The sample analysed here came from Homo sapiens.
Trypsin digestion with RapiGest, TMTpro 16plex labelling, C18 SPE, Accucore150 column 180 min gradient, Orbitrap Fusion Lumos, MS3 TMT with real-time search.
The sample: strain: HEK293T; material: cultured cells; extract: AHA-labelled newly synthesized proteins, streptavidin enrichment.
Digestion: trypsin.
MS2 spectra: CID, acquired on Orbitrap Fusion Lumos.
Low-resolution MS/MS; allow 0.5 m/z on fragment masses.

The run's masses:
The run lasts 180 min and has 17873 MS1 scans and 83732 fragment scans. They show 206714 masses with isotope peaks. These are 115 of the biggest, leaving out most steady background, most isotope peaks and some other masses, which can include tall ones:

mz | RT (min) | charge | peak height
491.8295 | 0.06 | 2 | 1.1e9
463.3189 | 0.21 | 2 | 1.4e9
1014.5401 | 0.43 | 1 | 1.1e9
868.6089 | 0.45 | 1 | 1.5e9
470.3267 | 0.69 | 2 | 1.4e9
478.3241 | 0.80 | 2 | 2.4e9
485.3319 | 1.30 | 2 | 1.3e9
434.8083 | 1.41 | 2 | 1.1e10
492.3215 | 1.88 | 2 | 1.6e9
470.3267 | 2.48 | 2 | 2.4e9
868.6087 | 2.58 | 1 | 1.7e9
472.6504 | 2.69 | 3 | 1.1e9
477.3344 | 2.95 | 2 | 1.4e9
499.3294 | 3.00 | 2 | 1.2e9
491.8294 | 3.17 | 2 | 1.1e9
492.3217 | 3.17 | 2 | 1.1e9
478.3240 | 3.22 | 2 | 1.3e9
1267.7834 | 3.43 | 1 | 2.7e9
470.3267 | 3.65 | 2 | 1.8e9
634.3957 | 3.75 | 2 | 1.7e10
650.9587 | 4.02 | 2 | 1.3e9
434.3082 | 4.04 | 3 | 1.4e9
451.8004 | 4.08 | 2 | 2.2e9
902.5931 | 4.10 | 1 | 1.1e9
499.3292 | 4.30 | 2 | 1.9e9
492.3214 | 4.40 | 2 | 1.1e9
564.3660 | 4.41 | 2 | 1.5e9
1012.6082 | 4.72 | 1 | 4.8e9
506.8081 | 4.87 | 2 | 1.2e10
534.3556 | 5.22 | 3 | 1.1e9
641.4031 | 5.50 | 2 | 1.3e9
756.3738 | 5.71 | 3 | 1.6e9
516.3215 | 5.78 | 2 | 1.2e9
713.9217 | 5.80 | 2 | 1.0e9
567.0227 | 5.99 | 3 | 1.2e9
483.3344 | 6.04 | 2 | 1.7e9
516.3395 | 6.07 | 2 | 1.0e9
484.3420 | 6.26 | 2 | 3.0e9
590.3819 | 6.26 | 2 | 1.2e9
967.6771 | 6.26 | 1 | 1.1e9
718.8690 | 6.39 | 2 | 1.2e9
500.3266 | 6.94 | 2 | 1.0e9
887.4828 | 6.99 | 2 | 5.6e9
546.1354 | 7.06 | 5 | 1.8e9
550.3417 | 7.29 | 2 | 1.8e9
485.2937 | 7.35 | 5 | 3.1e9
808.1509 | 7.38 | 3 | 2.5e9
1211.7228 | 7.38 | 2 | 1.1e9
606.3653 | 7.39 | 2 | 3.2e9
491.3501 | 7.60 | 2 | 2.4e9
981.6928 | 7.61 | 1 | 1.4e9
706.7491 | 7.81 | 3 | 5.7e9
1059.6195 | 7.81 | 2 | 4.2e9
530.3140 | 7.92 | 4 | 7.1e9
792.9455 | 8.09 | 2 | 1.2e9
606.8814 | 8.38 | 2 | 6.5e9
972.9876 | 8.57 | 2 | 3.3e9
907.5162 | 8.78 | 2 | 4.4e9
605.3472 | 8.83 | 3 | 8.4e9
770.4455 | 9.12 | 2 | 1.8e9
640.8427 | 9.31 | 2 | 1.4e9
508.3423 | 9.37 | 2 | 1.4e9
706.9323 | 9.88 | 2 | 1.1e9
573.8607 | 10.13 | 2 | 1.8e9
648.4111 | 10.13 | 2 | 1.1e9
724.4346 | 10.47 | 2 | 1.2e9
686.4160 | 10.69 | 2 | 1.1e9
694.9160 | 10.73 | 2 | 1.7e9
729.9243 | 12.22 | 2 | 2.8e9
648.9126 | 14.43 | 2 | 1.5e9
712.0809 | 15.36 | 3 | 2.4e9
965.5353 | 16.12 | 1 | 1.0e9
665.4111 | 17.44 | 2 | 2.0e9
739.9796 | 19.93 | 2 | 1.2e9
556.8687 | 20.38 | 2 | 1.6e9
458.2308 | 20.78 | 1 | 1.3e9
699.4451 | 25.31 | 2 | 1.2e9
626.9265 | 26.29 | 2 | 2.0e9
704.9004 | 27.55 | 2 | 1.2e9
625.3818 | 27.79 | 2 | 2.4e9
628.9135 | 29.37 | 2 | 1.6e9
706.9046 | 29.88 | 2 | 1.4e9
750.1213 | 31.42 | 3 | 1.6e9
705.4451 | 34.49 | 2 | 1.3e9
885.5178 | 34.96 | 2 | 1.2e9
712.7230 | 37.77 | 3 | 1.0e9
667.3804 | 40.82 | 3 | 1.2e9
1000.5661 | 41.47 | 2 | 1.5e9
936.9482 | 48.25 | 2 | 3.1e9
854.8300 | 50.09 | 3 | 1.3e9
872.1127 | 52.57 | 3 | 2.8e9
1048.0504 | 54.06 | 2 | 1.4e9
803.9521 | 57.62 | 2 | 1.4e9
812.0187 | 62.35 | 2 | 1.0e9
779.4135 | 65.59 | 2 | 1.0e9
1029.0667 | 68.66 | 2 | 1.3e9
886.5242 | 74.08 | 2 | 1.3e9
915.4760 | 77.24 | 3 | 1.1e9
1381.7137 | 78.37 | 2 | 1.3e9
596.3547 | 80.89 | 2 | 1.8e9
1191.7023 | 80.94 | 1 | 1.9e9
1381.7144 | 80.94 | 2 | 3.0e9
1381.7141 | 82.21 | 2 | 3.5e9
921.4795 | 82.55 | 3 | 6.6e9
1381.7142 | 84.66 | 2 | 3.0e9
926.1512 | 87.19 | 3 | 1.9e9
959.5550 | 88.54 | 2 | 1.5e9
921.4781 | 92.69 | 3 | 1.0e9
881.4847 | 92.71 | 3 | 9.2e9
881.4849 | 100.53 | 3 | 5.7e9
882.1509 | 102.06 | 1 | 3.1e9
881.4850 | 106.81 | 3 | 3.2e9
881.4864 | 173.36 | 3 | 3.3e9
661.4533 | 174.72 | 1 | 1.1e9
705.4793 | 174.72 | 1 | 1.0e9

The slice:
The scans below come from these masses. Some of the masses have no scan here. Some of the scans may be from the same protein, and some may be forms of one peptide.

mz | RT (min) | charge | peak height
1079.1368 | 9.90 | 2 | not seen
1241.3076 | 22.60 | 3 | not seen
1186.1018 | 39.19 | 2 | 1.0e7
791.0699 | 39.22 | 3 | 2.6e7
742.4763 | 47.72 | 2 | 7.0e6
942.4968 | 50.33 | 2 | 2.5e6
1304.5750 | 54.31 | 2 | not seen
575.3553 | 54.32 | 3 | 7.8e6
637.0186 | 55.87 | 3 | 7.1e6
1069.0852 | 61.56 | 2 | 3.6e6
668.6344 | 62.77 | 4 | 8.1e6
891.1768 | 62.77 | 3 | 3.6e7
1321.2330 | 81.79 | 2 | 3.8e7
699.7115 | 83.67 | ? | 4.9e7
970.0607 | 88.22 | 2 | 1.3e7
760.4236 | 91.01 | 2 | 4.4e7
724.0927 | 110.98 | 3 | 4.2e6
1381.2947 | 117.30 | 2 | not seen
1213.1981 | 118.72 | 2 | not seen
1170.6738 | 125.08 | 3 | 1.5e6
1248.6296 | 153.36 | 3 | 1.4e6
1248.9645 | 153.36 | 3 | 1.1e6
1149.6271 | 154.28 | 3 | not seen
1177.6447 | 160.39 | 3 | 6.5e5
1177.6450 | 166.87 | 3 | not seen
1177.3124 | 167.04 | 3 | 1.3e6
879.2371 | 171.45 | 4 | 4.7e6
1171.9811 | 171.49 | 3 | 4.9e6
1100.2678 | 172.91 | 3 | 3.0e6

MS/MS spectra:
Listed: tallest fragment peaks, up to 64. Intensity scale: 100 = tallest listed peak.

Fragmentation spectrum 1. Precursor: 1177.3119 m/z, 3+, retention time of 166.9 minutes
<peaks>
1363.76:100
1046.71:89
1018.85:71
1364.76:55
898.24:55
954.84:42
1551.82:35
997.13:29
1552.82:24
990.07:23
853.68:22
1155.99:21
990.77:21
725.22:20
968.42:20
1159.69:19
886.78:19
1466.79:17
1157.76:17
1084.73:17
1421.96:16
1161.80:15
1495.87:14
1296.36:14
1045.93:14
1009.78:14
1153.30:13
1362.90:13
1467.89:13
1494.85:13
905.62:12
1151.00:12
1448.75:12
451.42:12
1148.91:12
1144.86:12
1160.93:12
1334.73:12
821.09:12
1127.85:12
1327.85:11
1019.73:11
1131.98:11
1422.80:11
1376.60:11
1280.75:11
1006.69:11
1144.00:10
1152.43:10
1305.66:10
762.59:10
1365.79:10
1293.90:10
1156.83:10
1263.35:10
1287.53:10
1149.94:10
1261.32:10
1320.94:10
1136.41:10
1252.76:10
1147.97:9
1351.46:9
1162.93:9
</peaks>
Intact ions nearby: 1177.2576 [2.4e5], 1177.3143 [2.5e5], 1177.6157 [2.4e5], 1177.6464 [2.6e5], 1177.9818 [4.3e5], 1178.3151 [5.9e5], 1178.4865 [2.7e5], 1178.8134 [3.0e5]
Proposed peptide: [TMTpro]-TM[Oxidation]PLTSTSLTIGSLALAGMPFLTGFYSK[TMTpro]
Confidence: 0.90
From: NADH-ubiquinone oxidoreductase chain 5 (MT-ND5, P03915)
Matched peaks: 451.42 is y1+, 853.68 is b14-H2O++, 898.24 is b15++, 905.62 is y5+, 954.84 is b16++, 990.07 is b17++, 1006.69 is y6+, 1009.78 is b18-H2O++, 1018.85 is b18++, 1252.76 is b9+, 1363.76 is y9+, 1364.76 is y9+ 13C, 1448.75 is b11-H2O+, 1466.79 is b11+, 1467.89 is b11+ 13C, 1494.85 is y10+, 1495.87 is a12+, 1551.82 is y11+, 1552.82 is y11+ 13C

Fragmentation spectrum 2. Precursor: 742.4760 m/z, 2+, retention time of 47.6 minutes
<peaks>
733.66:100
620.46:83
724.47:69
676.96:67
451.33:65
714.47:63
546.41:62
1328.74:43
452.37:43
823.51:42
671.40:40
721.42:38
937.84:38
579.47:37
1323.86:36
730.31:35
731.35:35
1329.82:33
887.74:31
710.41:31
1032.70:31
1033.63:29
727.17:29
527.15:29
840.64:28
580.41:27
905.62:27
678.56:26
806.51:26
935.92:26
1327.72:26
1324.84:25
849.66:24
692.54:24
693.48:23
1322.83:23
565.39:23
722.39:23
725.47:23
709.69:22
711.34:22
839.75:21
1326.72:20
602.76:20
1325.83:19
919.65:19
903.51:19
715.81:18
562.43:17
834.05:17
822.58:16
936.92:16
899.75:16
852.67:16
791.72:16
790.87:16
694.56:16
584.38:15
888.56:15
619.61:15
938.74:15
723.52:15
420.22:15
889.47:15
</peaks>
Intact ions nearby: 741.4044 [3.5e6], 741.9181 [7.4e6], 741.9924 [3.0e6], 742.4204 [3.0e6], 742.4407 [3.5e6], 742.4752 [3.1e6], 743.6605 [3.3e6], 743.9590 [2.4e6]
Proposed peptide: [TMTpro]-FIQLVQK[TMTpro]
Confidence: 0.98
From: E3 ubiquitin-protein ligase HECTD3 (HECTD3, Q5T447)
Matched peaks: 451.33 is y1+, 565.39 is b2+, 579.47 is y2+, 678.56 is y3+, 693.48 is b3+, 733.66 is precursor-H2O++, 806.51 is b4+, 905.62 is b5+, 919.65 is y5+, 1032.70 is y6+

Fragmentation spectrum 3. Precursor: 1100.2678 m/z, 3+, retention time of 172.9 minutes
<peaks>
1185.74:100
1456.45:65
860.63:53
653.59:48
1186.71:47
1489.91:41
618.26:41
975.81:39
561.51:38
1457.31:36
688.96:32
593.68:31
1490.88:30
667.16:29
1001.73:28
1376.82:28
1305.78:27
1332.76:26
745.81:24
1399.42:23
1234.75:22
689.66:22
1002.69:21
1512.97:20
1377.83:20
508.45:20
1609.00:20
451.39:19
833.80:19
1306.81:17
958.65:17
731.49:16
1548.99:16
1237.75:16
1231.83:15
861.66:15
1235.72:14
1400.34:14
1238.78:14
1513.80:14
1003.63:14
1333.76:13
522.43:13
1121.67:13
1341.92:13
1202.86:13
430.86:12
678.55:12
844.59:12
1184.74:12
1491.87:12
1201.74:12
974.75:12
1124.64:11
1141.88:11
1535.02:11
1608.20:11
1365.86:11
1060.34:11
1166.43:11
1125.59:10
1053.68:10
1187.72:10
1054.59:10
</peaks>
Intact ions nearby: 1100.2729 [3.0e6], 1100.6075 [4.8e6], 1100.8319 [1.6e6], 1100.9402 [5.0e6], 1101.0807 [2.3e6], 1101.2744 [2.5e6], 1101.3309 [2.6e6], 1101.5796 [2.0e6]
Proposed peptide: [TMTpro]-GLNWLISLYENGINGILADEMGLGK[TMTpro]
Confidence: 0.90
From: SWI/SNF-related matrix-associated actin-dependent regulator of chromatin subfamily A member 5 (SMARCA5, O60264)
Matched peaks: 451.39 is y1+, 508.45 is y2+, 561.51 is a3+, 678.55 is y4+, 1001.73 is b6+, 1002.69 is b6+ 13C, 1053.68 is y7+, 1124.64 is y8+, 1184.74 is b8-NH3+, 1201.74 is b8+, 1237.75 is y9+, 1238.78 is y9+ 13C, 1332.76 is y10-H2O+, 1333.76 is y10-H2O+ 13C

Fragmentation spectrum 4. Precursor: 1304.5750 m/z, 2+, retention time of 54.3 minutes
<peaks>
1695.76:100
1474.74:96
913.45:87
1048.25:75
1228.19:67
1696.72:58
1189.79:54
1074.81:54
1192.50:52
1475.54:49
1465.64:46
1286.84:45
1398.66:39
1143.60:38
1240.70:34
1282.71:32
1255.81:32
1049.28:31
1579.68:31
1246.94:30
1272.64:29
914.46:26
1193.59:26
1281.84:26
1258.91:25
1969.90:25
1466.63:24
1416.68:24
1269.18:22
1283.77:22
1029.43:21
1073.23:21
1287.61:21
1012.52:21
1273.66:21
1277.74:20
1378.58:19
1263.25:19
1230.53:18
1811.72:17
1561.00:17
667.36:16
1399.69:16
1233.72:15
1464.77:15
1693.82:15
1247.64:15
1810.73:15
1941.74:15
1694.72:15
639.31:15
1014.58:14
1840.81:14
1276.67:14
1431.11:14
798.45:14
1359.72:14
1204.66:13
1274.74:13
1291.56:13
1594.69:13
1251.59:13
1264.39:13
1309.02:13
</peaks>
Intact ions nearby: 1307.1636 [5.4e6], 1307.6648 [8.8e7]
Proposed peptide: [TMTpro]-NFTMDTESSVYNFEGEDYR
Confidence: 0.99
From: SWI/SNF-related matrix-associated actin-dependent regulator of chromatin subfamily A member 5 (SMARCA5, O60264)
Matched peaks: 639.31 is y5+, 667.36 is b3+, 798.45 is b4+, 913.45 is b5+, 914.46 is b5+ 13C, 1014.58 is b6+, 1029.43 is y8+, 1143.60 is b7+, 1192.50 is y9+, 1193.59 is y9+ 13C, 1230.53 is b8+, 1291.56 is y10+, 1378.58 is y11+, 1398.66 is b10-H2O+, 1416.68 is b10+, 1465.64 is y12+, 1466.63 is y12+ 13C, 1579.68 is b11+, 1594.69 is y13+, 1693.82 is b12+, 1694.72 is b12+ 13C, 1695.76 is y14+, 1696.72 is y14+ 13C, 1810.73 is y15+, 1811.72 is y15+ 13C, 1840.81 is b13+, 1941.74 is y16+, 1969.90 is b14+

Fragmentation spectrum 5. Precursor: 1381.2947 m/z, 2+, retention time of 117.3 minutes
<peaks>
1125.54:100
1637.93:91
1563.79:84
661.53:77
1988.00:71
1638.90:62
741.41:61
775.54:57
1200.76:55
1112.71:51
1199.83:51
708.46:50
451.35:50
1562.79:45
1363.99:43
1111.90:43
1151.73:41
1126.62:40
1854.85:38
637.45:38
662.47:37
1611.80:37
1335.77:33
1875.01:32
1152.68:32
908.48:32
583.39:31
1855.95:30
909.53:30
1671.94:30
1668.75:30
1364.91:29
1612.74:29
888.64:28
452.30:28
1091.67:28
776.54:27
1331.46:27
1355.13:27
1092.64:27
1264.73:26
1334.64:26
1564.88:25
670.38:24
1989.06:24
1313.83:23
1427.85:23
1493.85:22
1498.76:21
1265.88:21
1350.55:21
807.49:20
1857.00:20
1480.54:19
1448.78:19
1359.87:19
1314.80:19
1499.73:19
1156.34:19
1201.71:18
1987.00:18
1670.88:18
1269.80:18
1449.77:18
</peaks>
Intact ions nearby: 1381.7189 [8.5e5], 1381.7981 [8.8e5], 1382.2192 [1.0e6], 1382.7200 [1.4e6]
Proposed peptide: [TMTpro]-FPTLTNINENNPTLLNPIK[TMTpro]
Confidence: 0.99
From: NADH-ubiquinone oxidoreductase chain 5 (MT-ND5, P03915)
Matched peaks: 451.35 is y1+, 452.30 is b1+, 661.53 is y3+, 662.47 is y3+ 13C, 775.54 is y4+, 776.54 is y4+ 13C, 888.64 is y5+, 1091.67 is b7+, 1199.83 is y8+, 1313.83 is y9+, 1314.80 is y9+ 13C, 1334.64 is b9+, 1427.85 is y10+, 1448.78 is b10+, 1449.77 is b10+ 13C, 1562.79 is b11+, 1670.88 is y12+, 1987.00 is b15+

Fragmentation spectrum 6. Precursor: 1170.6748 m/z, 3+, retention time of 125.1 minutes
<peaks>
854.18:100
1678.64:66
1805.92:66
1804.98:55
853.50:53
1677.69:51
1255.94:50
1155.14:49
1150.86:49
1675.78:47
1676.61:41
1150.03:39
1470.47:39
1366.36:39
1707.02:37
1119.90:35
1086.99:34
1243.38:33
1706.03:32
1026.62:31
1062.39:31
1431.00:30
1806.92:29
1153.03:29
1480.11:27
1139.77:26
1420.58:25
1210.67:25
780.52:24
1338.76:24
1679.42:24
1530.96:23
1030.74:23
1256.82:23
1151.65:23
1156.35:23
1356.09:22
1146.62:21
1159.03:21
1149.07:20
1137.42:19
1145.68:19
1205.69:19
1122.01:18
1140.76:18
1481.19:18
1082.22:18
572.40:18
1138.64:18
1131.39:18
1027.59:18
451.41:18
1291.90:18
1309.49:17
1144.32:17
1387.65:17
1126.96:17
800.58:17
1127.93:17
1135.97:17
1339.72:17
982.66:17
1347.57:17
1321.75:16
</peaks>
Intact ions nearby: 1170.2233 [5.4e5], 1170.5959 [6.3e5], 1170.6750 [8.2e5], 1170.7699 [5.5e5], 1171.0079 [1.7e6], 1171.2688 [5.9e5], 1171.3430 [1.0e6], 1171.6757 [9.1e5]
Proposed peptide: [TMTpro]-PAVVETVTTAK[TMTpro]PQQIQALMDEVTK[TMTpro]
Confidence: 0.99
From: Methionine--tRNA ligase, cytoplasmic (MARS1, P56192)
Matched peaks: 451.41 is y1+, 572.40 is b3+, 780.52 is y4+, 800.58 is b5+, 853.50 is b11++, 982.66 is b7-H2O+, 1026.62 is y6+, 1027.59 is y6+ 13C, 1086.99 is b15++, 1139.77 is y7+, 1140.76 is y7+ 13C, 1145.68 is y15-H2O++, 1150.86 is b16++, 1155.14 is y15++, 1210.67 is y8+, 1255.94 is y17++, 1321.75 is y9-NH3+, 1338.76 is y9+, 1339.72 is y9+ 13C, 1356.09 is y19++, 1420.58 is y20++, 1480.11 is b22++, 1706.03 is b11+, 1707.02 is b11+ 13C, 1804.98 is y13+, 1805.92 is y13+ 13C

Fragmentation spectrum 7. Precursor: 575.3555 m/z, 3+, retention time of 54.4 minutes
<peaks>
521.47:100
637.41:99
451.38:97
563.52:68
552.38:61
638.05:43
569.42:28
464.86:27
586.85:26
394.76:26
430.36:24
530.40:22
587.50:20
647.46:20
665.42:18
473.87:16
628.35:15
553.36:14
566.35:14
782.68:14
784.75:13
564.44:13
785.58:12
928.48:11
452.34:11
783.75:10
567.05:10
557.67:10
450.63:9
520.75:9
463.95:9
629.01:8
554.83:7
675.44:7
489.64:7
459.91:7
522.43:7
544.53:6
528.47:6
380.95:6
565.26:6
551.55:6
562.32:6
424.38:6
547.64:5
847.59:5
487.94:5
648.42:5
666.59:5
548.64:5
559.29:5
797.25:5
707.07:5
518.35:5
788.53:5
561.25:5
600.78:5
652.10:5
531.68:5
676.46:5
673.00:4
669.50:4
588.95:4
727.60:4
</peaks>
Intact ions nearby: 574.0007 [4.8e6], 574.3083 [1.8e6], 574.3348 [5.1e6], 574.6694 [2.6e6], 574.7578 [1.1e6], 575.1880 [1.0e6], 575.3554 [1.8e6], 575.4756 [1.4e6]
Proposed peptide: [TMTpro]-AANNIASLLTK[TMTpro]
Confidence: 0.99
From: tRNA (guanine(6)-N(2))-methyltransferase THUMP3 (THUMPD3, Q9BV44)
Matched peaks: 394.76 is b5++, 430.36 is b6++, 451.38 is y1+, 452.34 is y1+ 13C, 464.86 is b7-H2O++, 473.87 is b7++, 521.47 is b8-H2O++, 530.40 is b8++, 552.38 is y2+, 553.36 is y2+ 13C, 561.25 is b3+, 569.42 is precursor-H2O+++, 586.85 is b9++, 628.35 is b10-H2O++, 637.41 is b10++, 647.46 is y3-H2O+ or a4+, 665.42 is y3+, 666.59 is y3+ 13C, 675.44 is b4+, 788.53 is b5+, 928.48 is b7-H2O+

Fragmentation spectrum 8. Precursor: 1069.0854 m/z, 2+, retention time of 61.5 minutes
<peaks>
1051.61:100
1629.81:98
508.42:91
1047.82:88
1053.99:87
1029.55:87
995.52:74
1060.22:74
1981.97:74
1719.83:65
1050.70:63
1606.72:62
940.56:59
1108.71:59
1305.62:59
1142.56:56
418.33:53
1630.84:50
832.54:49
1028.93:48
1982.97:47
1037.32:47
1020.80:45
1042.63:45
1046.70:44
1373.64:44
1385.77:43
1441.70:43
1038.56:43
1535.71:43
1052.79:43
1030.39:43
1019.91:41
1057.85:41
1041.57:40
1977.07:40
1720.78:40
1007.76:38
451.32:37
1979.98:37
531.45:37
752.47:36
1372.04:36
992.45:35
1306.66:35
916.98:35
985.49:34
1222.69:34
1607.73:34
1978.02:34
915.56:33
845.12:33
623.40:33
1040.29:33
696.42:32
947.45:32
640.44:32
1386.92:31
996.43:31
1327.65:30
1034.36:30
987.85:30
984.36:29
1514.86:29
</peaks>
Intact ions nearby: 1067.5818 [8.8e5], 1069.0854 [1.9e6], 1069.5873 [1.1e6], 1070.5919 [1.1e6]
Proposed peptide: [TMTpro]-LIATEYLNYEDGK[TMTpro]
Confidence: 0.99
From: Methionine--tRNA ligase, cytoplasmic (MARS1, P56192)
Matched peaks: 418.33 is b1+, 451.32 is y1+, 508.42 is y2+, 531.45 is b2+, 623.40 is y3+, 752.47 is y4+, 832.54 is b5+, 915.56 is y5+, 995.52 is b6+, 996.43 is b6+ 13C, 1029.55 is y6+, 1030.39 is y6+ 13C, 1060.22 is precursor-H2O++, 1108.71 is b7+, 1142.56 is y7+, 1222.69 is b8+, 1305.62 is y8+, 1306.66 is y8+ 13C, 1385.77 is b9+, 1386.92 is b9+ 13C, 1514.86 is b10+, 1535.71 is y10+, 1606.72 is y11+, 1607.73 is y11+ 13C, 1629.81 is b11+, 1630.84 is b11+ 13C, 1719.83 is y12+, 1720.78 is y12+ 13C

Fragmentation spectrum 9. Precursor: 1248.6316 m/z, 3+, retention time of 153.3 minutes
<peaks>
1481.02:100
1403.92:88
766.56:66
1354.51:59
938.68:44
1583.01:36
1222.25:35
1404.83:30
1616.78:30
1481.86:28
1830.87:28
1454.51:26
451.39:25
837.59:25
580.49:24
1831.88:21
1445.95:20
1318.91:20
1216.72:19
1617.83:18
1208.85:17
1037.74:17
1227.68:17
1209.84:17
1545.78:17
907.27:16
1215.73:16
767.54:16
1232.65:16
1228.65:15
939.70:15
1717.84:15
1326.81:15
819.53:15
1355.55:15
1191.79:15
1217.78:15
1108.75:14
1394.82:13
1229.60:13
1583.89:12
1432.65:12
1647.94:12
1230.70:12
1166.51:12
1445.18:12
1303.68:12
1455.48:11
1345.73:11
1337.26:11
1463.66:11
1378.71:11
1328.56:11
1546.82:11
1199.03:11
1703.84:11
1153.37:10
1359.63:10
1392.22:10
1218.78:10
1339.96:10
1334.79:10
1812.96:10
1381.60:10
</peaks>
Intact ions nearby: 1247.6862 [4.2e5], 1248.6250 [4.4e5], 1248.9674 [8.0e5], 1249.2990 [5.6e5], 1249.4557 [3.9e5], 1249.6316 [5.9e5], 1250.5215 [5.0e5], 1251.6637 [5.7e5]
Proposed peptide: [TMTpro]-AVTNEPEEEELATLSEEEIAM[Oxidation]AVTAWEK[TMTpro]
Confidence: 0.99
From: Methionine--tRNA ligase, cytoplasmic (MARS1, P56192)
Matched peaks: 451.39 is y1+, 580.49 is y2+, 766.56 is y3+, 767.54 is y3+ 13C, 819.53 is b5+, 837.59 is y4+, 907.27 is b14-H2O++, 938.68 is y5+, 939.70 is y5+ 13C, 1037.74 is y6+, 1108.75 is y7+, 1153.37 is b18++, 1303.68 is b9+, 1318.91 is b21++, 1326.81 is y9+, 1354.51 is b22++, 1394.82 is b23-H2O++, 1403.92 is b23++, 1432.65 is b10+, 1454.51 is b24++ or y23-H2O++, 1463.66 is y23++, 1481.02 is b25-H2O++, 1545.78 is b11+, 1546.82 is b11+ 13C, 1583.01 is b26++, 1616.78 is b12+, 1617.83 is b12+ 13C, 1717.84 is b13+

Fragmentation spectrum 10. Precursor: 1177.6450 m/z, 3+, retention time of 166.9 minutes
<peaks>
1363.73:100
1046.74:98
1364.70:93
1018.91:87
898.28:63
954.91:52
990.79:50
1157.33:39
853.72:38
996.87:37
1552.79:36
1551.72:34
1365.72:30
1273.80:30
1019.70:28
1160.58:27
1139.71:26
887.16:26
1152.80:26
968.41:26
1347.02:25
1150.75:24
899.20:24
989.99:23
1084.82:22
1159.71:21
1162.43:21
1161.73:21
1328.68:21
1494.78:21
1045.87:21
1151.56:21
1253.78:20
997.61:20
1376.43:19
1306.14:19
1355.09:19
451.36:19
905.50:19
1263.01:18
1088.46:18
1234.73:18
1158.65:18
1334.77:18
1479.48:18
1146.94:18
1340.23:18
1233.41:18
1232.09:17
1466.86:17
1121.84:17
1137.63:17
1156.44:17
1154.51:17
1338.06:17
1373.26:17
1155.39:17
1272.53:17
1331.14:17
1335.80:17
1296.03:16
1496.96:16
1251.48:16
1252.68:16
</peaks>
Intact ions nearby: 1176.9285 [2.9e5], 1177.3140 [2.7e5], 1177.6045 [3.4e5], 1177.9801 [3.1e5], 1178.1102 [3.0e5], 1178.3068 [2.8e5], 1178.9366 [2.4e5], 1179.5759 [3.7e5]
Proposed peptide: [TMTpro]-TM[Oxidation]PLTSTSLTIGSLALAGMPFLTGFYSK[TMTpro] picked at isotope +1
Confidence: 0.90
From: NADH-ubiquinone oxidoreductase chain 5 (MT-ND5, P03915)
Matched peaks: 451.36 is y1+, 853.72 is b14-H2O++, 898.28 is b15++, 905.50 is y5+, 954.91 is b16++, 989.99 is b17++, 1018.91 is b18++, 1139.71 is y19++ or b8+, 1234.73 is b9-H2O+, 1253.78 is b22-H2O++, 1263.01 is b22++, 1363.73 is y9+, 1364.70 is y9+ 13C, 1466.86 is b11+, 1494.78 is y10+, 1496.96 is b26++, 1551.72 is y11+, 1552.79 is y11+ 13C

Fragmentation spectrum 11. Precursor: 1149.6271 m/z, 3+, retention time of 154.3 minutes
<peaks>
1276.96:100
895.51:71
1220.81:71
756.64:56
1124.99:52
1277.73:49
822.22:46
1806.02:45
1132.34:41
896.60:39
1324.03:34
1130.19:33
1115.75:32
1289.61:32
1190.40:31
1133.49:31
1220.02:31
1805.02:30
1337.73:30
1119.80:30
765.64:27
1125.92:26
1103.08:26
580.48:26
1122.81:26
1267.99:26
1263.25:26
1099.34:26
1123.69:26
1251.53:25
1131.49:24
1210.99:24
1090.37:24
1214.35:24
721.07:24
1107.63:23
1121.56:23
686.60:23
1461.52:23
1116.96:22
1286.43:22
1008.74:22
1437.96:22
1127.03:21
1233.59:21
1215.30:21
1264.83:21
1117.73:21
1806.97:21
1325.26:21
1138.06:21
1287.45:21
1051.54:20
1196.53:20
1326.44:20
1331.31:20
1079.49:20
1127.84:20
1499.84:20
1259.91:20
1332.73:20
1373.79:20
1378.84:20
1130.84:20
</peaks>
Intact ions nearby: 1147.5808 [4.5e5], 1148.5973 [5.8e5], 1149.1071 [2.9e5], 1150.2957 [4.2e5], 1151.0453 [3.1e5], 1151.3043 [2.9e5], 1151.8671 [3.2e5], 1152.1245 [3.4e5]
Proposed peptide: [TMTpro]-DSSLEADHVISAIPASVLSELLPAEAAPLAR
Confidence: 0.90
From: Protoporphyrinogen oxidase (PPOX, P50336)
Matched peaks: 580.48 is b8++ or y6-H2O+, 686.60 is b10++, 765.64 is b12++, 822.22 is b13++, 895.51 is y9+, 896.60 is y9+ 13C, 1008.74 is y10+, 1090.37 is b19-H2O++, 1099.34 is b19++, 1121.56 is y11+, 1220.02 is b21++, 1233.59 is y12-NH3+, 1276.96 is b22++, 1337.73 is y13+, 1805.02 is y18+

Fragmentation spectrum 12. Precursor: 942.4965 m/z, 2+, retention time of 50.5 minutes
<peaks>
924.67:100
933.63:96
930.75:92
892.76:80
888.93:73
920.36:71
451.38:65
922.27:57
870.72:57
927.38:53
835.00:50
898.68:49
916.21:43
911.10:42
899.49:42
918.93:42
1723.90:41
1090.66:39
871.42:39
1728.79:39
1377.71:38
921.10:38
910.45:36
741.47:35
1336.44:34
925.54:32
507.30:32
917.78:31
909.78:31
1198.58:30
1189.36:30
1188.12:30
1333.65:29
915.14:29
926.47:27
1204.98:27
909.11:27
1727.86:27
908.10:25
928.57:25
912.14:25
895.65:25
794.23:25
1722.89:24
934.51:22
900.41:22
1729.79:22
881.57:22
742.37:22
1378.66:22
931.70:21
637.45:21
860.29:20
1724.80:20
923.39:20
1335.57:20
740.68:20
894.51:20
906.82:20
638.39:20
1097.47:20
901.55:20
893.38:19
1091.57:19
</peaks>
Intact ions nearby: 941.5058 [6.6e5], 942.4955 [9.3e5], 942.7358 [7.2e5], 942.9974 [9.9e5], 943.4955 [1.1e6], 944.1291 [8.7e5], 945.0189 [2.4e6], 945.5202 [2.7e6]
Proposed peptide: [TMTpro]-SDMGVGVFTPTIEAR
Confidence: 0.90
From: Receptor-type tyrosine-protein phosphatase F (PTPRF, P10586)
Matched peaks: 507.30 is b2+, 794.23 is b5+, 933.63 is precursor-H2O++, 1090.66 is y10+, 1091.57 is y10+ 13C, 1097.47 is b8+, 1198.58 is b9+, 1377.71 is y13+

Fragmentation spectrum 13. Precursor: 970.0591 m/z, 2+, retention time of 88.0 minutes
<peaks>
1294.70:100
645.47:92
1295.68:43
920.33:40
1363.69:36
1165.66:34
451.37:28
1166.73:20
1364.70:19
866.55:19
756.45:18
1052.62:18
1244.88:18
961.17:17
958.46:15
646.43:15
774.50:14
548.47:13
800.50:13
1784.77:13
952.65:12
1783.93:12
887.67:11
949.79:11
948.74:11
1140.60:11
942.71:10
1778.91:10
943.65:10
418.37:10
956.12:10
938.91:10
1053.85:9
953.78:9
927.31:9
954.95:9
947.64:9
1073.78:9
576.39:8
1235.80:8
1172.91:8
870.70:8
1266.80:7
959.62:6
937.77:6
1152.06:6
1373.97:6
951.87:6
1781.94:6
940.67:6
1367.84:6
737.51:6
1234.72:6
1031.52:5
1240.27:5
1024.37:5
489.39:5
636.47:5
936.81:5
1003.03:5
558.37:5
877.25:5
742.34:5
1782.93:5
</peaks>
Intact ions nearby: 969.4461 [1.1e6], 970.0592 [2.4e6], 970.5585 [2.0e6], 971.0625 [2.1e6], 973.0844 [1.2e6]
Proposed peptide: [TMTpro]-IAFTEWIEPPK[TMTpro]
Confidence: 0.99
From: SWI/SNF-related matrix-associated actin-dependent regulator of chromatin subfamily A member 5 (SMARCA5, O60264)
Matched peaks: 418.37 is b1+, 451.37 is y1+, 489.39 is b2+, 548.47 is y2+, 636.47 is b3+, 645.47 is y3+, 646.43 is y3+ 13C, 737.51 is b4+, 756.45 is y4-H2O+, 774.50 is y4+, 866.55 is b5+, 870.70 is y5-NH3+, 887.67 is y5+, 961.17 is precursor-H2O++, 1052.62 is b6+, 1073.78 is y6+, 1165.66 is b7+, 1166.73 is b7+ 13C, 1266.80 is a8+, 1294.70 is b8+, 1295.68 is b8+ 13C

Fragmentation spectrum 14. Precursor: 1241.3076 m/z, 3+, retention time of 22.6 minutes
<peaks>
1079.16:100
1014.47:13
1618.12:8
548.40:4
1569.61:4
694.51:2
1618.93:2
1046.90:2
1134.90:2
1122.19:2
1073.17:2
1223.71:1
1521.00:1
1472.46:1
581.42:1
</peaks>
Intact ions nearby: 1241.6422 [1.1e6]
Proposed peptide: [Acetyl]-SSAAEPPPPPPPESAPSK[TMTpro]PAASIASGGSNSSNK[TMTpro]
Confidence: 0.60
From: SWI/SNF-related matrix-associated actin-dependent regulator of chromatin subfamily A member 5 (SMARCA5, O60264), if the peptide is right
Matched peaks: 548.40 is y2-NH3+, 1014.47 is y26+++, 1079.16 is y28+++, 1569.61 is y27++, 1618.12 is y28++

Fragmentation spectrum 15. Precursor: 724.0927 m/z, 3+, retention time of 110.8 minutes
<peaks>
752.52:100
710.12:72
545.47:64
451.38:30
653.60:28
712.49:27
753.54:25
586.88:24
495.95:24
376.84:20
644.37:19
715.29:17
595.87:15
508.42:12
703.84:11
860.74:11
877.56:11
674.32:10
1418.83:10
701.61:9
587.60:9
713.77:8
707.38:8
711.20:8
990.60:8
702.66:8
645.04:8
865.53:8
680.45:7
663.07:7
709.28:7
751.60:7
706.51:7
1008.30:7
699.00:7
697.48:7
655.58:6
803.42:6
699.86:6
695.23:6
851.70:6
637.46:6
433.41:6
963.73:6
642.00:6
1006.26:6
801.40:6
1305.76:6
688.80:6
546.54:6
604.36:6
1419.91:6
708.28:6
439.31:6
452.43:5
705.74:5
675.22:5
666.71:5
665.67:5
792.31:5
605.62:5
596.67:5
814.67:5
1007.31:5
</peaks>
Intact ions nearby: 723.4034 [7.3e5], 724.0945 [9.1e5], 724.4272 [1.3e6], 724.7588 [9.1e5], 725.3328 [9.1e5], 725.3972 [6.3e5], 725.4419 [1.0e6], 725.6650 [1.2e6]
Proposed peptide: [TMTpro]-TGSVDIIVTDLPFGK[TMTpro]
Confidence: 0.99
From: tRNA (guanine(6)-N(2))-methyltransferase THUMP3 (THUMPD3, Q9BV44)
Matched peaks: 376.84 is y4++, 451.38 is y1+, 452.43 is y1+ 13C, 495.95 is b7++, 508.42 is y2+, 545.47 is b8++, 586.88 is b9-H2O++, 595.87 is b9++, 637.46 is y3-H2O+, 644.37 is b10-H2O++, 653.60 is b10++, 655.58 is y3+, 703.84 is y10++, 710.12 is b11++, 752.52 is y4+, 753.54 is y4+ 13C, 860.74 is b14++, 865.53 is y5+, 877.56 is b6+, 990.60 is b7+, 1305.76 is b10+, 1418.83 is b11+, 1419.91 is b11+ 13C

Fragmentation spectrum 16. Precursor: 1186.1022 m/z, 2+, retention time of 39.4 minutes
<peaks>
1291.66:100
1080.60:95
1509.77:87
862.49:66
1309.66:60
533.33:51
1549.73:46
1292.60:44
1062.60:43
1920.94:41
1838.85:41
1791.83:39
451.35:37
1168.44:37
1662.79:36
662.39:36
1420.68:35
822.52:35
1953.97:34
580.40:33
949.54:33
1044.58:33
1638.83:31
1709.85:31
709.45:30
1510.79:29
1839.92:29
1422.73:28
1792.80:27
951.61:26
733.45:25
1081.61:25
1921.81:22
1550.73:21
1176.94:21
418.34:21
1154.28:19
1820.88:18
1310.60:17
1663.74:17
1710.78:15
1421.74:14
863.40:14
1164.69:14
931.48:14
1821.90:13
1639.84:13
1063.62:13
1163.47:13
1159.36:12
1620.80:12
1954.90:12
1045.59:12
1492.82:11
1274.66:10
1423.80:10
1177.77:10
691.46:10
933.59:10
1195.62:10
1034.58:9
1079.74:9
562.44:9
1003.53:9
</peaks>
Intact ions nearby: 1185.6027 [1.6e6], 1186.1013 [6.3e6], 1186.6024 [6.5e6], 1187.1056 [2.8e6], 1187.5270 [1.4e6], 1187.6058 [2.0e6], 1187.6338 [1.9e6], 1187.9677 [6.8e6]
Proposed peptide: [TMTpro]-IDEAESLNDEELEEK[TMTpro]
Confidence: 0.99
From: SWI/SNF-related matrix-associated actin-dependent regulator of chromatin subfamily A member 5 (SMARCA5, O60264)
Matched peaks: 418.34 is b1+, 451.35 is y1+, 533.33 is b2+, 562.44 is y2-H2O+, 580.40 is y2+, 662.39 is b3+, 691.46 is y3-H2O+, 709.45 is y3+, 733.45 is b4+, 822.52 is y4+, 862.49 is b5+, 863.40 is b5+ 13C, 931.48 is b6-H2O+, 933.59 is y5-H2O+, 949.54 is b6+, 951.61 is y5+, 1034.58 is a7+, 1044.58 is b7-H2O+, 1045.59 is b7-H2O+ 13C, 1062.60 is b7+, 1080.60 is y6+, 1081.61 is y6+ 13C, 1176.94 is precursor-H2O++, 1195.62 is y7+, 1274.66 is b9-NH3+, 1291.66 is b9+, 1292.60 is b9+ 13C, 1309.66 is y8+, 1310.60 is y8+ 13C, 1420.68 is b10+, 1421.74 is b10+ 13C, 1422.73 is y9+, 1423.80 is y9+ 13C, 1492.82 is y10-NH3+, 1509.77 is y10+, 1510.79 is y10+ 13C, 1549.73 is b11+, 1550.73 is b11+ 13C, 1620.80 is y11-H2O+, 1638.83 is y11+, 1639.84 is y11+ 13C, 1662.79 is b12+, 1663.74 is b12+ 13C, 1709.85 is y12+, 1710.78 is y12+ 13C, 1791.83 is b13+, 1792.80 is b13+ 13C, 1820.88 is y13-H2O+, 1838.85 is y13+, 1839.92 is y13+ 13C, 1920.94 is b14+, 1921.81 is b14+ 13C, 1953.97 is y14+, 1954.90 is y14+ 13C

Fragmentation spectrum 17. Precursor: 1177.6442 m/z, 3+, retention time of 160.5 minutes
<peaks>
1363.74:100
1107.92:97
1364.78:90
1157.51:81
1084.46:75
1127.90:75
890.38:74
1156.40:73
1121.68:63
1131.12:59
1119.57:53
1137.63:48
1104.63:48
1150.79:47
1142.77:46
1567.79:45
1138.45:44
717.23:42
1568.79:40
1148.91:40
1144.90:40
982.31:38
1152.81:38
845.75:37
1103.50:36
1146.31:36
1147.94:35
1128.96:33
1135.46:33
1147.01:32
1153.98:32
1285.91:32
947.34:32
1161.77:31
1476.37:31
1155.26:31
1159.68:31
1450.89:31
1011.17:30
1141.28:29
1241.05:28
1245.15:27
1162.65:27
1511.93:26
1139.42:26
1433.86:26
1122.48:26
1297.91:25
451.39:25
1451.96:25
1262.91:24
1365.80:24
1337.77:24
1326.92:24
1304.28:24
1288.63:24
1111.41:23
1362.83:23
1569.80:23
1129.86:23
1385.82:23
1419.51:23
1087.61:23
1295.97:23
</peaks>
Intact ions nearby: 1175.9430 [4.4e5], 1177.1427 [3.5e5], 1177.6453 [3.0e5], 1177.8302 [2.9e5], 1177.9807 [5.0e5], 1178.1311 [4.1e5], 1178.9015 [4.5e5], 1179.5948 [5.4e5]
Proposed peptide: [TMTpro]-TMPLTSTSLTIGSLALAGM[Oxidation]PFLTGFYSK[TMTpro] picked at isotope +1
Confidence: 0.85
From: NADH-ubiquinone oxidoreductase chain 5 (MT-ND5, P03915)
Matched peaks: 451.39 is y1+, 890.38 is b15++, 982.31 is b17++, 1084.46 is b19++, 1119.57 is y7+, 1147.94 is y19++, 1262.91 is b22++, 1304.28 is b23-H2O++, 1337.77 is b10+, 1363.74 is y9+, 1364.78 is y9+ 13C, 1450.89 is b11+, 1451.96 is b11+ 13C, 1567.79 is y11+, 1568.79 is y11+ 13C

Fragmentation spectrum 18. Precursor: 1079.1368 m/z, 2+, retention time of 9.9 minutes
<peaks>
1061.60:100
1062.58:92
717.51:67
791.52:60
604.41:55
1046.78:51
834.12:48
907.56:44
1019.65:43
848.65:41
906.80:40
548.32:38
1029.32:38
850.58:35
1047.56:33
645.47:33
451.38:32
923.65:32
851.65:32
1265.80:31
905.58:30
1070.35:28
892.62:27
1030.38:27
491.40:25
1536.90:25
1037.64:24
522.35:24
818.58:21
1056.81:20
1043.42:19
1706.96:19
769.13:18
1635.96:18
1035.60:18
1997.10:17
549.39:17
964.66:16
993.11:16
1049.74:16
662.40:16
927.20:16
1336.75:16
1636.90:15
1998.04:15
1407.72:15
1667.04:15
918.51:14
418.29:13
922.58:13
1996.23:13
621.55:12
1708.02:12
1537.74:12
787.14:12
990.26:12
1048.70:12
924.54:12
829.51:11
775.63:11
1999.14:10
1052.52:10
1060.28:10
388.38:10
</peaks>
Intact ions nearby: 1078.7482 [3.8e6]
Proposed peptide: [TMTpro]-ADK[TMTpro]NEVAAEVAK[TMTpro]
Confidence: 0.99
From: Methionine--tRNA ligase, cytoplasmic (MARS1, P56192)
Matched peaks: 451.38 is y1+, 491.40 is b2+, 522.35 is y2+, 621.55 is y3+, 769.13 is b9++, 818.58 is b10++, 834.12 is y10++, 892.62 is y6+, 905.58 is b3-H2O+, 923.65 is b3+, 924.54 is b3+ 13C, 1019.65 is b4-H2O+, 1037.64 is b4+, 1070.35 is precursor-H2O++, 1265.80 is b6+, 1336.75 is b7+, 1407.72 is b8+, 1536.90 is b9+, 1537.74 is b9+ 13C, 1635.96 is b10+, 1636.90 is b10+ 13C, 1667.04 is y10+, 1706.96 is b11+, 1708.02 is b11+ 13C

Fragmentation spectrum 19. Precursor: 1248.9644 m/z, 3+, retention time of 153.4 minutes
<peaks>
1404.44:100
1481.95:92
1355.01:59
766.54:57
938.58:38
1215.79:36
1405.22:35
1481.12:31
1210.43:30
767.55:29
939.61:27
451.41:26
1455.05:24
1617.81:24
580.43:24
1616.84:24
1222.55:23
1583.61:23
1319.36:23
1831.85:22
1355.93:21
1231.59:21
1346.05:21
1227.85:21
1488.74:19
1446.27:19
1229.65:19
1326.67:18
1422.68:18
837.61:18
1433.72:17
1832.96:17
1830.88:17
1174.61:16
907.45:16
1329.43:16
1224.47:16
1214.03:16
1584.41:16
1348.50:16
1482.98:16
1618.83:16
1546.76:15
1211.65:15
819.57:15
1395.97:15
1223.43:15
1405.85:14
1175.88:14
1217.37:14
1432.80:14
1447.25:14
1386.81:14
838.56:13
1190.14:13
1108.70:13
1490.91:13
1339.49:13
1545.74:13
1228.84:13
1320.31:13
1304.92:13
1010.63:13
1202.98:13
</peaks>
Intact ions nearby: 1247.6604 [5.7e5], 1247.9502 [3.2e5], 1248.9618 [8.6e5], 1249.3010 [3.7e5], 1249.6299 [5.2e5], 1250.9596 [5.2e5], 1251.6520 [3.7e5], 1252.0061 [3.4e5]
Proposed peptide: [TMTpro]-AVTN[Deamidated]EPEEEELATLSEEEIAM[Oxidation]AVTAWEK[TMTpro]
Confidence: 0.25
Alternative assignments: [TMTpro]-AVTNEPEEEELATLSEEEIAM[Oxidation]AVTAWEK[TMTpro] picked at isotope +1 (0.20)
From: Methionine--tRNA ligase, cytoplasmic (MARS1, P56192), if the peptide is right
Matched peaks (top candidate): 451.41 is y1+, 580.43 is y2+, 766.54 is y3+, 767.55 is y3+ 13C, 819.57 is y4-H2O+, 837.61 is y4+, 938.58 is y5+, 939.61 is y5+ 13C, 1108.70 is y7+, 1210.43 is b19++, 1319.36 is b21++, 1326.67 is y9+, 1355.01 is b22++, 1404.44 is b23++, 1433.72 is b10+, 1481.12 is b25-H2O++, 1546.76 is b11+, 1583.61 is b26++, 1831.85 is b14+, 1832.96 is b14+ 13C

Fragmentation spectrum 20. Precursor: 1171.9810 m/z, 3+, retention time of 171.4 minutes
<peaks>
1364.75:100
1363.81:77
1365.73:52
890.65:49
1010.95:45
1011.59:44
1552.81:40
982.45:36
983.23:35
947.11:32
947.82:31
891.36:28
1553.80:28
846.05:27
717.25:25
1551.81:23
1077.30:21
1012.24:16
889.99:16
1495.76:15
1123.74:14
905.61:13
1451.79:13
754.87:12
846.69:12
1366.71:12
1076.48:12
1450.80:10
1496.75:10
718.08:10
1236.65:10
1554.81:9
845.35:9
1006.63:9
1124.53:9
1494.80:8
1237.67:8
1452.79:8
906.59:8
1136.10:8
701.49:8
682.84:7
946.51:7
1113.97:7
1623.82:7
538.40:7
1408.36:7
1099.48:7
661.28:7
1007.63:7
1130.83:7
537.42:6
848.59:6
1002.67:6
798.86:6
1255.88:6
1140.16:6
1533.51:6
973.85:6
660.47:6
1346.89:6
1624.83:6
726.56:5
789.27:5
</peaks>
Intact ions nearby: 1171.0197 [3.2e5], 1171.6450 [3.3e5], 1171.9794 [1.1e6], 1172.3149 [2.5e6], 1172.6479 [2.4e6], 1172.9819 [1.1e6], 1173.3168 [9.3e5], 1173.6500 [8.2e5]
Relative to scan 1, the neutral mass is about 15.99 Da lighter. Shared peaks include scan 1's y5+, y6+, y9+, y10+ and y11+. Shifted by that mass, divided by the ion's charge: scan 1's b9+ to 1236.65, b11+ to 1450.80, b15++ to 889.99, b16++ to 946.51, b17++ to 982.45.
Proposed peptide: [TMTpro]-TMPLTSTSLTIGSLALAGMPFLTGFYSK[TMTpro]
Confidence: 0.90
From: NADH-ubiquinone oxidoreductase chain 5 (MT-ND5, P03915)
Matched peaks: 537.42 is b2+, 538.40 is y2+, 701.49 is y3+, 889.99 is b15++, 905.61 is y5+, 906.59 is y5+ 13C, 946.51 is b16++, 982.45 is b17++, 1006.63 is y6+, 1007.63 is y6+ 13C, 1010.95 is b18++, 1076.48 is b19++, 1123.74 is b8+, 1130.83 is y19-H2O++, 1236.65 is b9+, 1237.67 is b9+ 13C, 1346.89 is y9-NH3+, 1363.81 is y9+, 1450.80 is b11+, 1494.80 is y10+, 1551.81 is y11+

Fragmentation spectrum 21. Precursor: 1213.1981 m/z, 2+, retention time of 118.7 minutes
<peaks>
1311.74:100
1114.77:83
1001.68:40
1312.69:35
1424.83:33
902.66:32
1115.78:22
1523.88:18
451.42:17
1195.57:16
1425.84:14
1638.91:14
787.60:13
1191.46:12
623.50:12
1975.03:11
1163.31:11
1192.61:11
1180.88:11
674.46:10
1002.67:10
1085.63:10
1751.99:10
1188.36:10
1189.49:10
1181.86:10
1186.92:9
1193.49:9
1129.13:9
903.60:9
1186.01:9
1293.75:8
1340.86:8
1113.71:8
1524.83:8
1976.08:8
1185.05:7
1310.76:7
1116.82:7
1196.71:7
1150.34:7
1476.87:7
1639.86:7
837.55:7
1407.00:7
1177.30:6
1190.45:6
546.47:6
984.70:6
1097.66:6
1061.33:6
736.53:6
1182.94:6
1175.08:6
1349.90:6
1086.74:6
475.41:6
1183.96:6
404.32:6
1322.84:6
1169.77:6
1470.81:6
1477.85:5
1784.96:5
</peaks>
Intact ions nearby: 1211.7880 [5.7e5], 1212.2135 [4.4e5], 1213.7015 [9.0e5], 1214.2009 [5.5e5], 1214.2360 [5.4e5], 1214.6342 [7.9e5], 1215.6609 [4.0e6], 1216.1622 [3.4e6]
Proposed peptide: [TMTpro]-VAAQLDVLPETFTLGDK[TMTpro]
Confidence: 0.99
From: Receptor-type tyrosine-protein phosphatase F (PTPRF, P10586)
Matched peaks: 404.32 is b1+, 451.42 is y1+, 475.41 is b2+, 546.47 is b3+, 623.50 is y3+, 674.46 is b4+, 736.53 is y4+, 787.60 is b5+, 837.55 is y5+, 902.66 is b6+, 903.60 is b6+ 13C, 1001.68 is b7+, 1002.67 is b7+ 13C, 1085.63 is y7+, 1097.66 is b8-NH3+, 1114.77 is b8+, 1115.78 is b8+ 13C, 1293.75 is y9-H2O+, 1311.74 is y9+, 1312.69 is y9+ 13C, 1322.84 is b10-H2O+, 1340.86 is b10+, 1424.83 is y10+, 1425.84 is y10+ 13C, 1523.88 is y11+, 1524.83 is y11+ 13C, 1638.91 is y12+, 1639.86 is y12+ 13C, 1751.99 is y13+, 1784.96 is b14-H2O+, 1975.03 is b16+, 1976.08 is b16+ 13C

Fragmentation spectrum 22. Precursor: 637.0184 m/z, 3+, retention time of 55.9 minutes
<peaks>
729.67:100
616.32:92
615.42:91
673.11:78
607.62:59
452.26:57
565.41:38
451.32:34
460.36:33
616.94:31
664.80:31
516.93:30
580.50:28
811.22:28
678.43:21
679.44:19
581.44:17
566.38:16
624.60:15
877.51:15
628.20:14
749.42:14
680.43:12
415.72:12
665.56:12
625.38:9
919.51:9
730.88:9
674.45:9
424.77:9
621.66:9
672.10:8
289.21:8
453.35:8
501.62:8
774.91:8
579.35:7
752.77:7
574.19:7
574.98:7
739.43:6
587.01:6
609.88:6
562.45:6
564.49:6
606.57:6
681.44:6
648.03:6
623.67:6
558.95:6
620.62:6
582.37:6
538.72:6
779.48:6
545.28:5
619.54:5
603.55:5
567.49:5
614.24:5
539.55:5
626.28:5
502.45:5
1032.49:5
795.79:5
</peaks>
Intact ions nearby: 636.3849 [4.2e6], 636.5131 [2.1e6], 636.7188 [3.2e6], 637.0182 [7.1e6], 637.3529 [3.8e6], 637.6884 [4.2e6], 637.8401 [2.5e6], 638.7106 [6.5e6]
Proposed peptide: [TMTpro]-ADANTAAIQAILYNR
Confidence: 0.99
From: NADH-ubiquinone oxidoreductase chain 5 (MT-ND5, P03915)
Matched peaks: 289.21 is y2+, 424.77 is b6++, 451.32 is b7-H2O++, 452.26 is y3+, 453.35 is y3+ 13C, 460.36 is b7++, 516.93 is b8++, 562.45 is b3+, 565.41 is y4+, 566.38 is y4+ 13C, 607.62 is b10-H2O++, 616.32 is b10++, 673.11 is b11++, 674.45 is y12++, 678.43 is y5+, 729.67 is b12++, 749.42 is y6+, 811.22 is b13++, 877.51 is y7+, 919.51 is b7+, 1032.49 is b8+

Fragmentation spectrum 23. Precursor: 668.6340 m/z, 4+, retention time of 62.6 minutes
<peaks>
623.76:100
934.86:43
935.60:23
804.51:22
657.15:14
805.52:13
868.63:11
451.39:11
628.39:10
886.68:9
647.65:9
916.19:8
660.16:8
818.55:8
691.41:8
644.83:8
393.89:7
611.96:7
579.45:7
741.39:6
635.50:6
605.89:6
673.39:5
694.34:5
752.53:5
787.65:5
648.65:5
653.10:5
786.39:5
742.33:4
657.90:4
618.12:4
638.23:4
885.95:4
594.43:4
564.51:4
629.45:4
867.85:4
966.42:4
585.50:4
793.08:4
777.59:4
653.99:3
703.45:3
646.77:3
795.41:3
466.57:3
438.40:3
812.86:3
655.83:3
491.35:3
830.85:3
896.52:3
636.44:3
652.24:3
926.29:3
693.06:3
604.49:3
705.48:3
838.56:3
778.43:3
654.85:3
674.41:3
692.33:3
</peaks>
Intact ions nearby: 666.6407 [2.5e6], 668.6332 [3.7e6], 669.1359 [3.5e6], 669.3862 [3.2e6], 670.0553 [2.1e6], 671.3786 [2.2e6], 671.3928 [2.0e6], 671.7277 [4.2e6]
Proposed peptide: [TMTpro]-GLESLPPLRPQQNPVLPVAGER
Confidence: 0.90
From: Methionine--tRNA ligase, cytoplasmic (MARS1, P56192)
Matched peaks: 451.39 is b6++, 604.49 is b3+, 623.76 is y17+++, 628.39 is y6+, 629.45 is y6+ 13C, 691.41 is b4+, 692.33 is b4+ 13C, 741.39 is y7+, 804.51 is b5+, 805.52 is b5+ 13C, 934.86 is y17++

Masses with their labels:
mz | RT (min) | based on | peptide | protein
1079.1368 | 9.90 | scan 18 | [TMTpro]-ADK[TMTpro]NEVAAEVAK[TMTpro] | MARS1
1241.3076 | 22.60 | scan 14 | [Acetyl]-SSAAEPPPPPPPESAPSK[TMTpro]PAASIASGGSNSSNK[TMTpro] (uncertain) | SMARCA5, if the peptide is right
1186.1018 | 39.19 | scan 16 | [TMTpro]-IDEAESLNDEELEEK[TMTpro] | SMARCA5
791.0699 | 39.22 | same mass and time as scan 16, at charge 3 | [TMTpro]-IDEAESLNDEELEEK[TMTpro] | SMARCA5
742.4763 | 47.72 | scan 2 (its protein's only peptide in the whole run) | [TMTpro]-FIQLVQK[TMTpro] | HECTD3 (rests on one peptide)
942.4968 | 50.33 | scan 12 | [TMTpro]-SDMGVGVFTPTIEAR | PTPRF
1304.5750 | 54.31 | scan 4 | [TMTpro]-NFTMDTESSVYNFEGEDYR | SMARCA5
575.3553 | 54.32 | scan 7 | [TMTpro]-AANNIASLLTK[TMTpro] | THUMPD3
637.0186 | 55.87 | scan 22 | [TMTpro]-ADANTAAIQAILYNR | MT-ND5
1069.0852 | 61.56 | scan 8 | [TMTpro]-LIATEYLNYEDGK[TMTpro] | MARS1
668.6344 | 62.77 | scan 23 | [TMTpro]-GLESLPPLRPQQNPVLPVAGER | MARS1
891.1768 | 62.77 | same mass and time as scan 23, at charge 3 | [TMTpro]-GLESLPPLRPQQNPVLPVAGER | MARS1
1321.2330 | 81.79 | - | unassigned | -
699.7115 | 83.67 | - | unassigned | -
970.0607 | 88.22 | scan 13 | [TMTpro]-IAFTEWIEPPK[TMTpro] | SMARCA5
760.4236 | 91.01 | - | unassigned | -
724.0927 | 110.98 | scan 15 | [TMTpro]-TGSVDIIVTDLPFGK[TMTpro] | THUMPD3
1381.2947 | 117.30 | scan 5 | [TMTpro]-FPTLTNINENNPTLLNPIK[TMTpro] | MT-ND5
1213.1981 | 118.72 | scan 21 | [TMTpro]-VAAQLDVLPETFTLGDK[TMTpro] | PTPRF
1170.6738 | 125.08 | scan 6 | [TMTpro]-PAVVETVTTAK[TMTpro]PQQIQALMDEVTK[TMTpro] | MARS1
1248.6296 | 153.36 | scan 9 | [TMTpro]-AVTNEPEEEELATLSEEEIAM[Oxidation]AVTAWEK[TMTpro] | MARS1
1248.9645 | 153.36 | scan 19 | [TMTpro]-AVTN[Deamidated]EPEEEELATLSEEEIAM[Oxidation]AVTAWEK[TMTpro] (only a guess) | MARS1, if the peptide is right
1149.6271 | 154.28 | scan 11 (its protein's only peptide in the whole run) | [TMTpro]-DSSLEADHVISAIPASVLSELLPAEAAPLAR | PPOX (rests on one peptide)
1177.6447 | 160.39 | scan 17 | [TMTpro]-TMPLTSTSLTIGSLALAGM[Oxidation]PFLTGFYSK[TMTpro] picked at isotope +1 | MT-ND5
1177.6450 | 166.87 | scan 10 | [TMTpro]-TM[Oxidation]PLTSTSLTIGSLALAGMPFLTGFYSK[TMTpro] picked at isotope +1 | MT-ND5
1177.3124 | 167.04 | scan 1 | [TMTpro]-TM[Oxidation]PLTSTSLTIGSLALAGMPFLTGFYSK[TMTpro] | MT-ND5
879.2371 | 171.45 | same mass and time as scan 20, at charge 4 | [TMTpro]-TMPLTSTSLTIGSLALAGMPFLTGFYSK[TMTpro] | MT-ND5
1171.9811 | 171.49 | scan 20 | [TMTpro]-TMPLTSTSLTIGSLALAGMPFLTGFYSK[TMTpro] | MT-ND5
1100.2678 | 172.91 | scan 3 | [TMTpro]-GLNWLISLYENGINGILADEMGLGK[TMTpro] | SMARCA5

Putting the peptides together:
- Scans 1, 5, 10, 17, 20 and 22: 3 peptides of NADH-ubiquinone oxidoreductase chain 5 (MT-ND5, P03915). These scans cover residues 162-176, 365-392 and 437-455 of its 603 residues.
- Scans 3, 4, 13 and 16: 4 peptides of SWI/SNF-related matrix-associated actin-dependent regulator of chromatin subfamily A member 5 (SMARCA5, O60264). These scans cover residues 187-211, 702-720, 725-735 and 820-834 of its 1052 residues. Scan 14 may belong here too.
- Scans 6, 8, 9, 18 and 23: 5 peptides of Methionine--tRNA ligase, cytoplasmic (MARS1, P56192). These scans cover residues 215-264, 581-593, 828-851 and 864-875 of its 900 residues. Scan 19 may belong here too.
- Scans 7 and 15: 2 peptides of tRNA (guanine(6)-N(2))-methyltransferase THUMP3 (THUMPD3, Q9BV44). These scans cover residues 359-369 and 397-411 of its 507 residues.
- Scans 12 and 21: 2 peptides of Receptor-type tyrosine-protein phosphatase F (PTPRF, P10586). These scans cover residues 586-600 and 1187-1203 of its 1907 residues.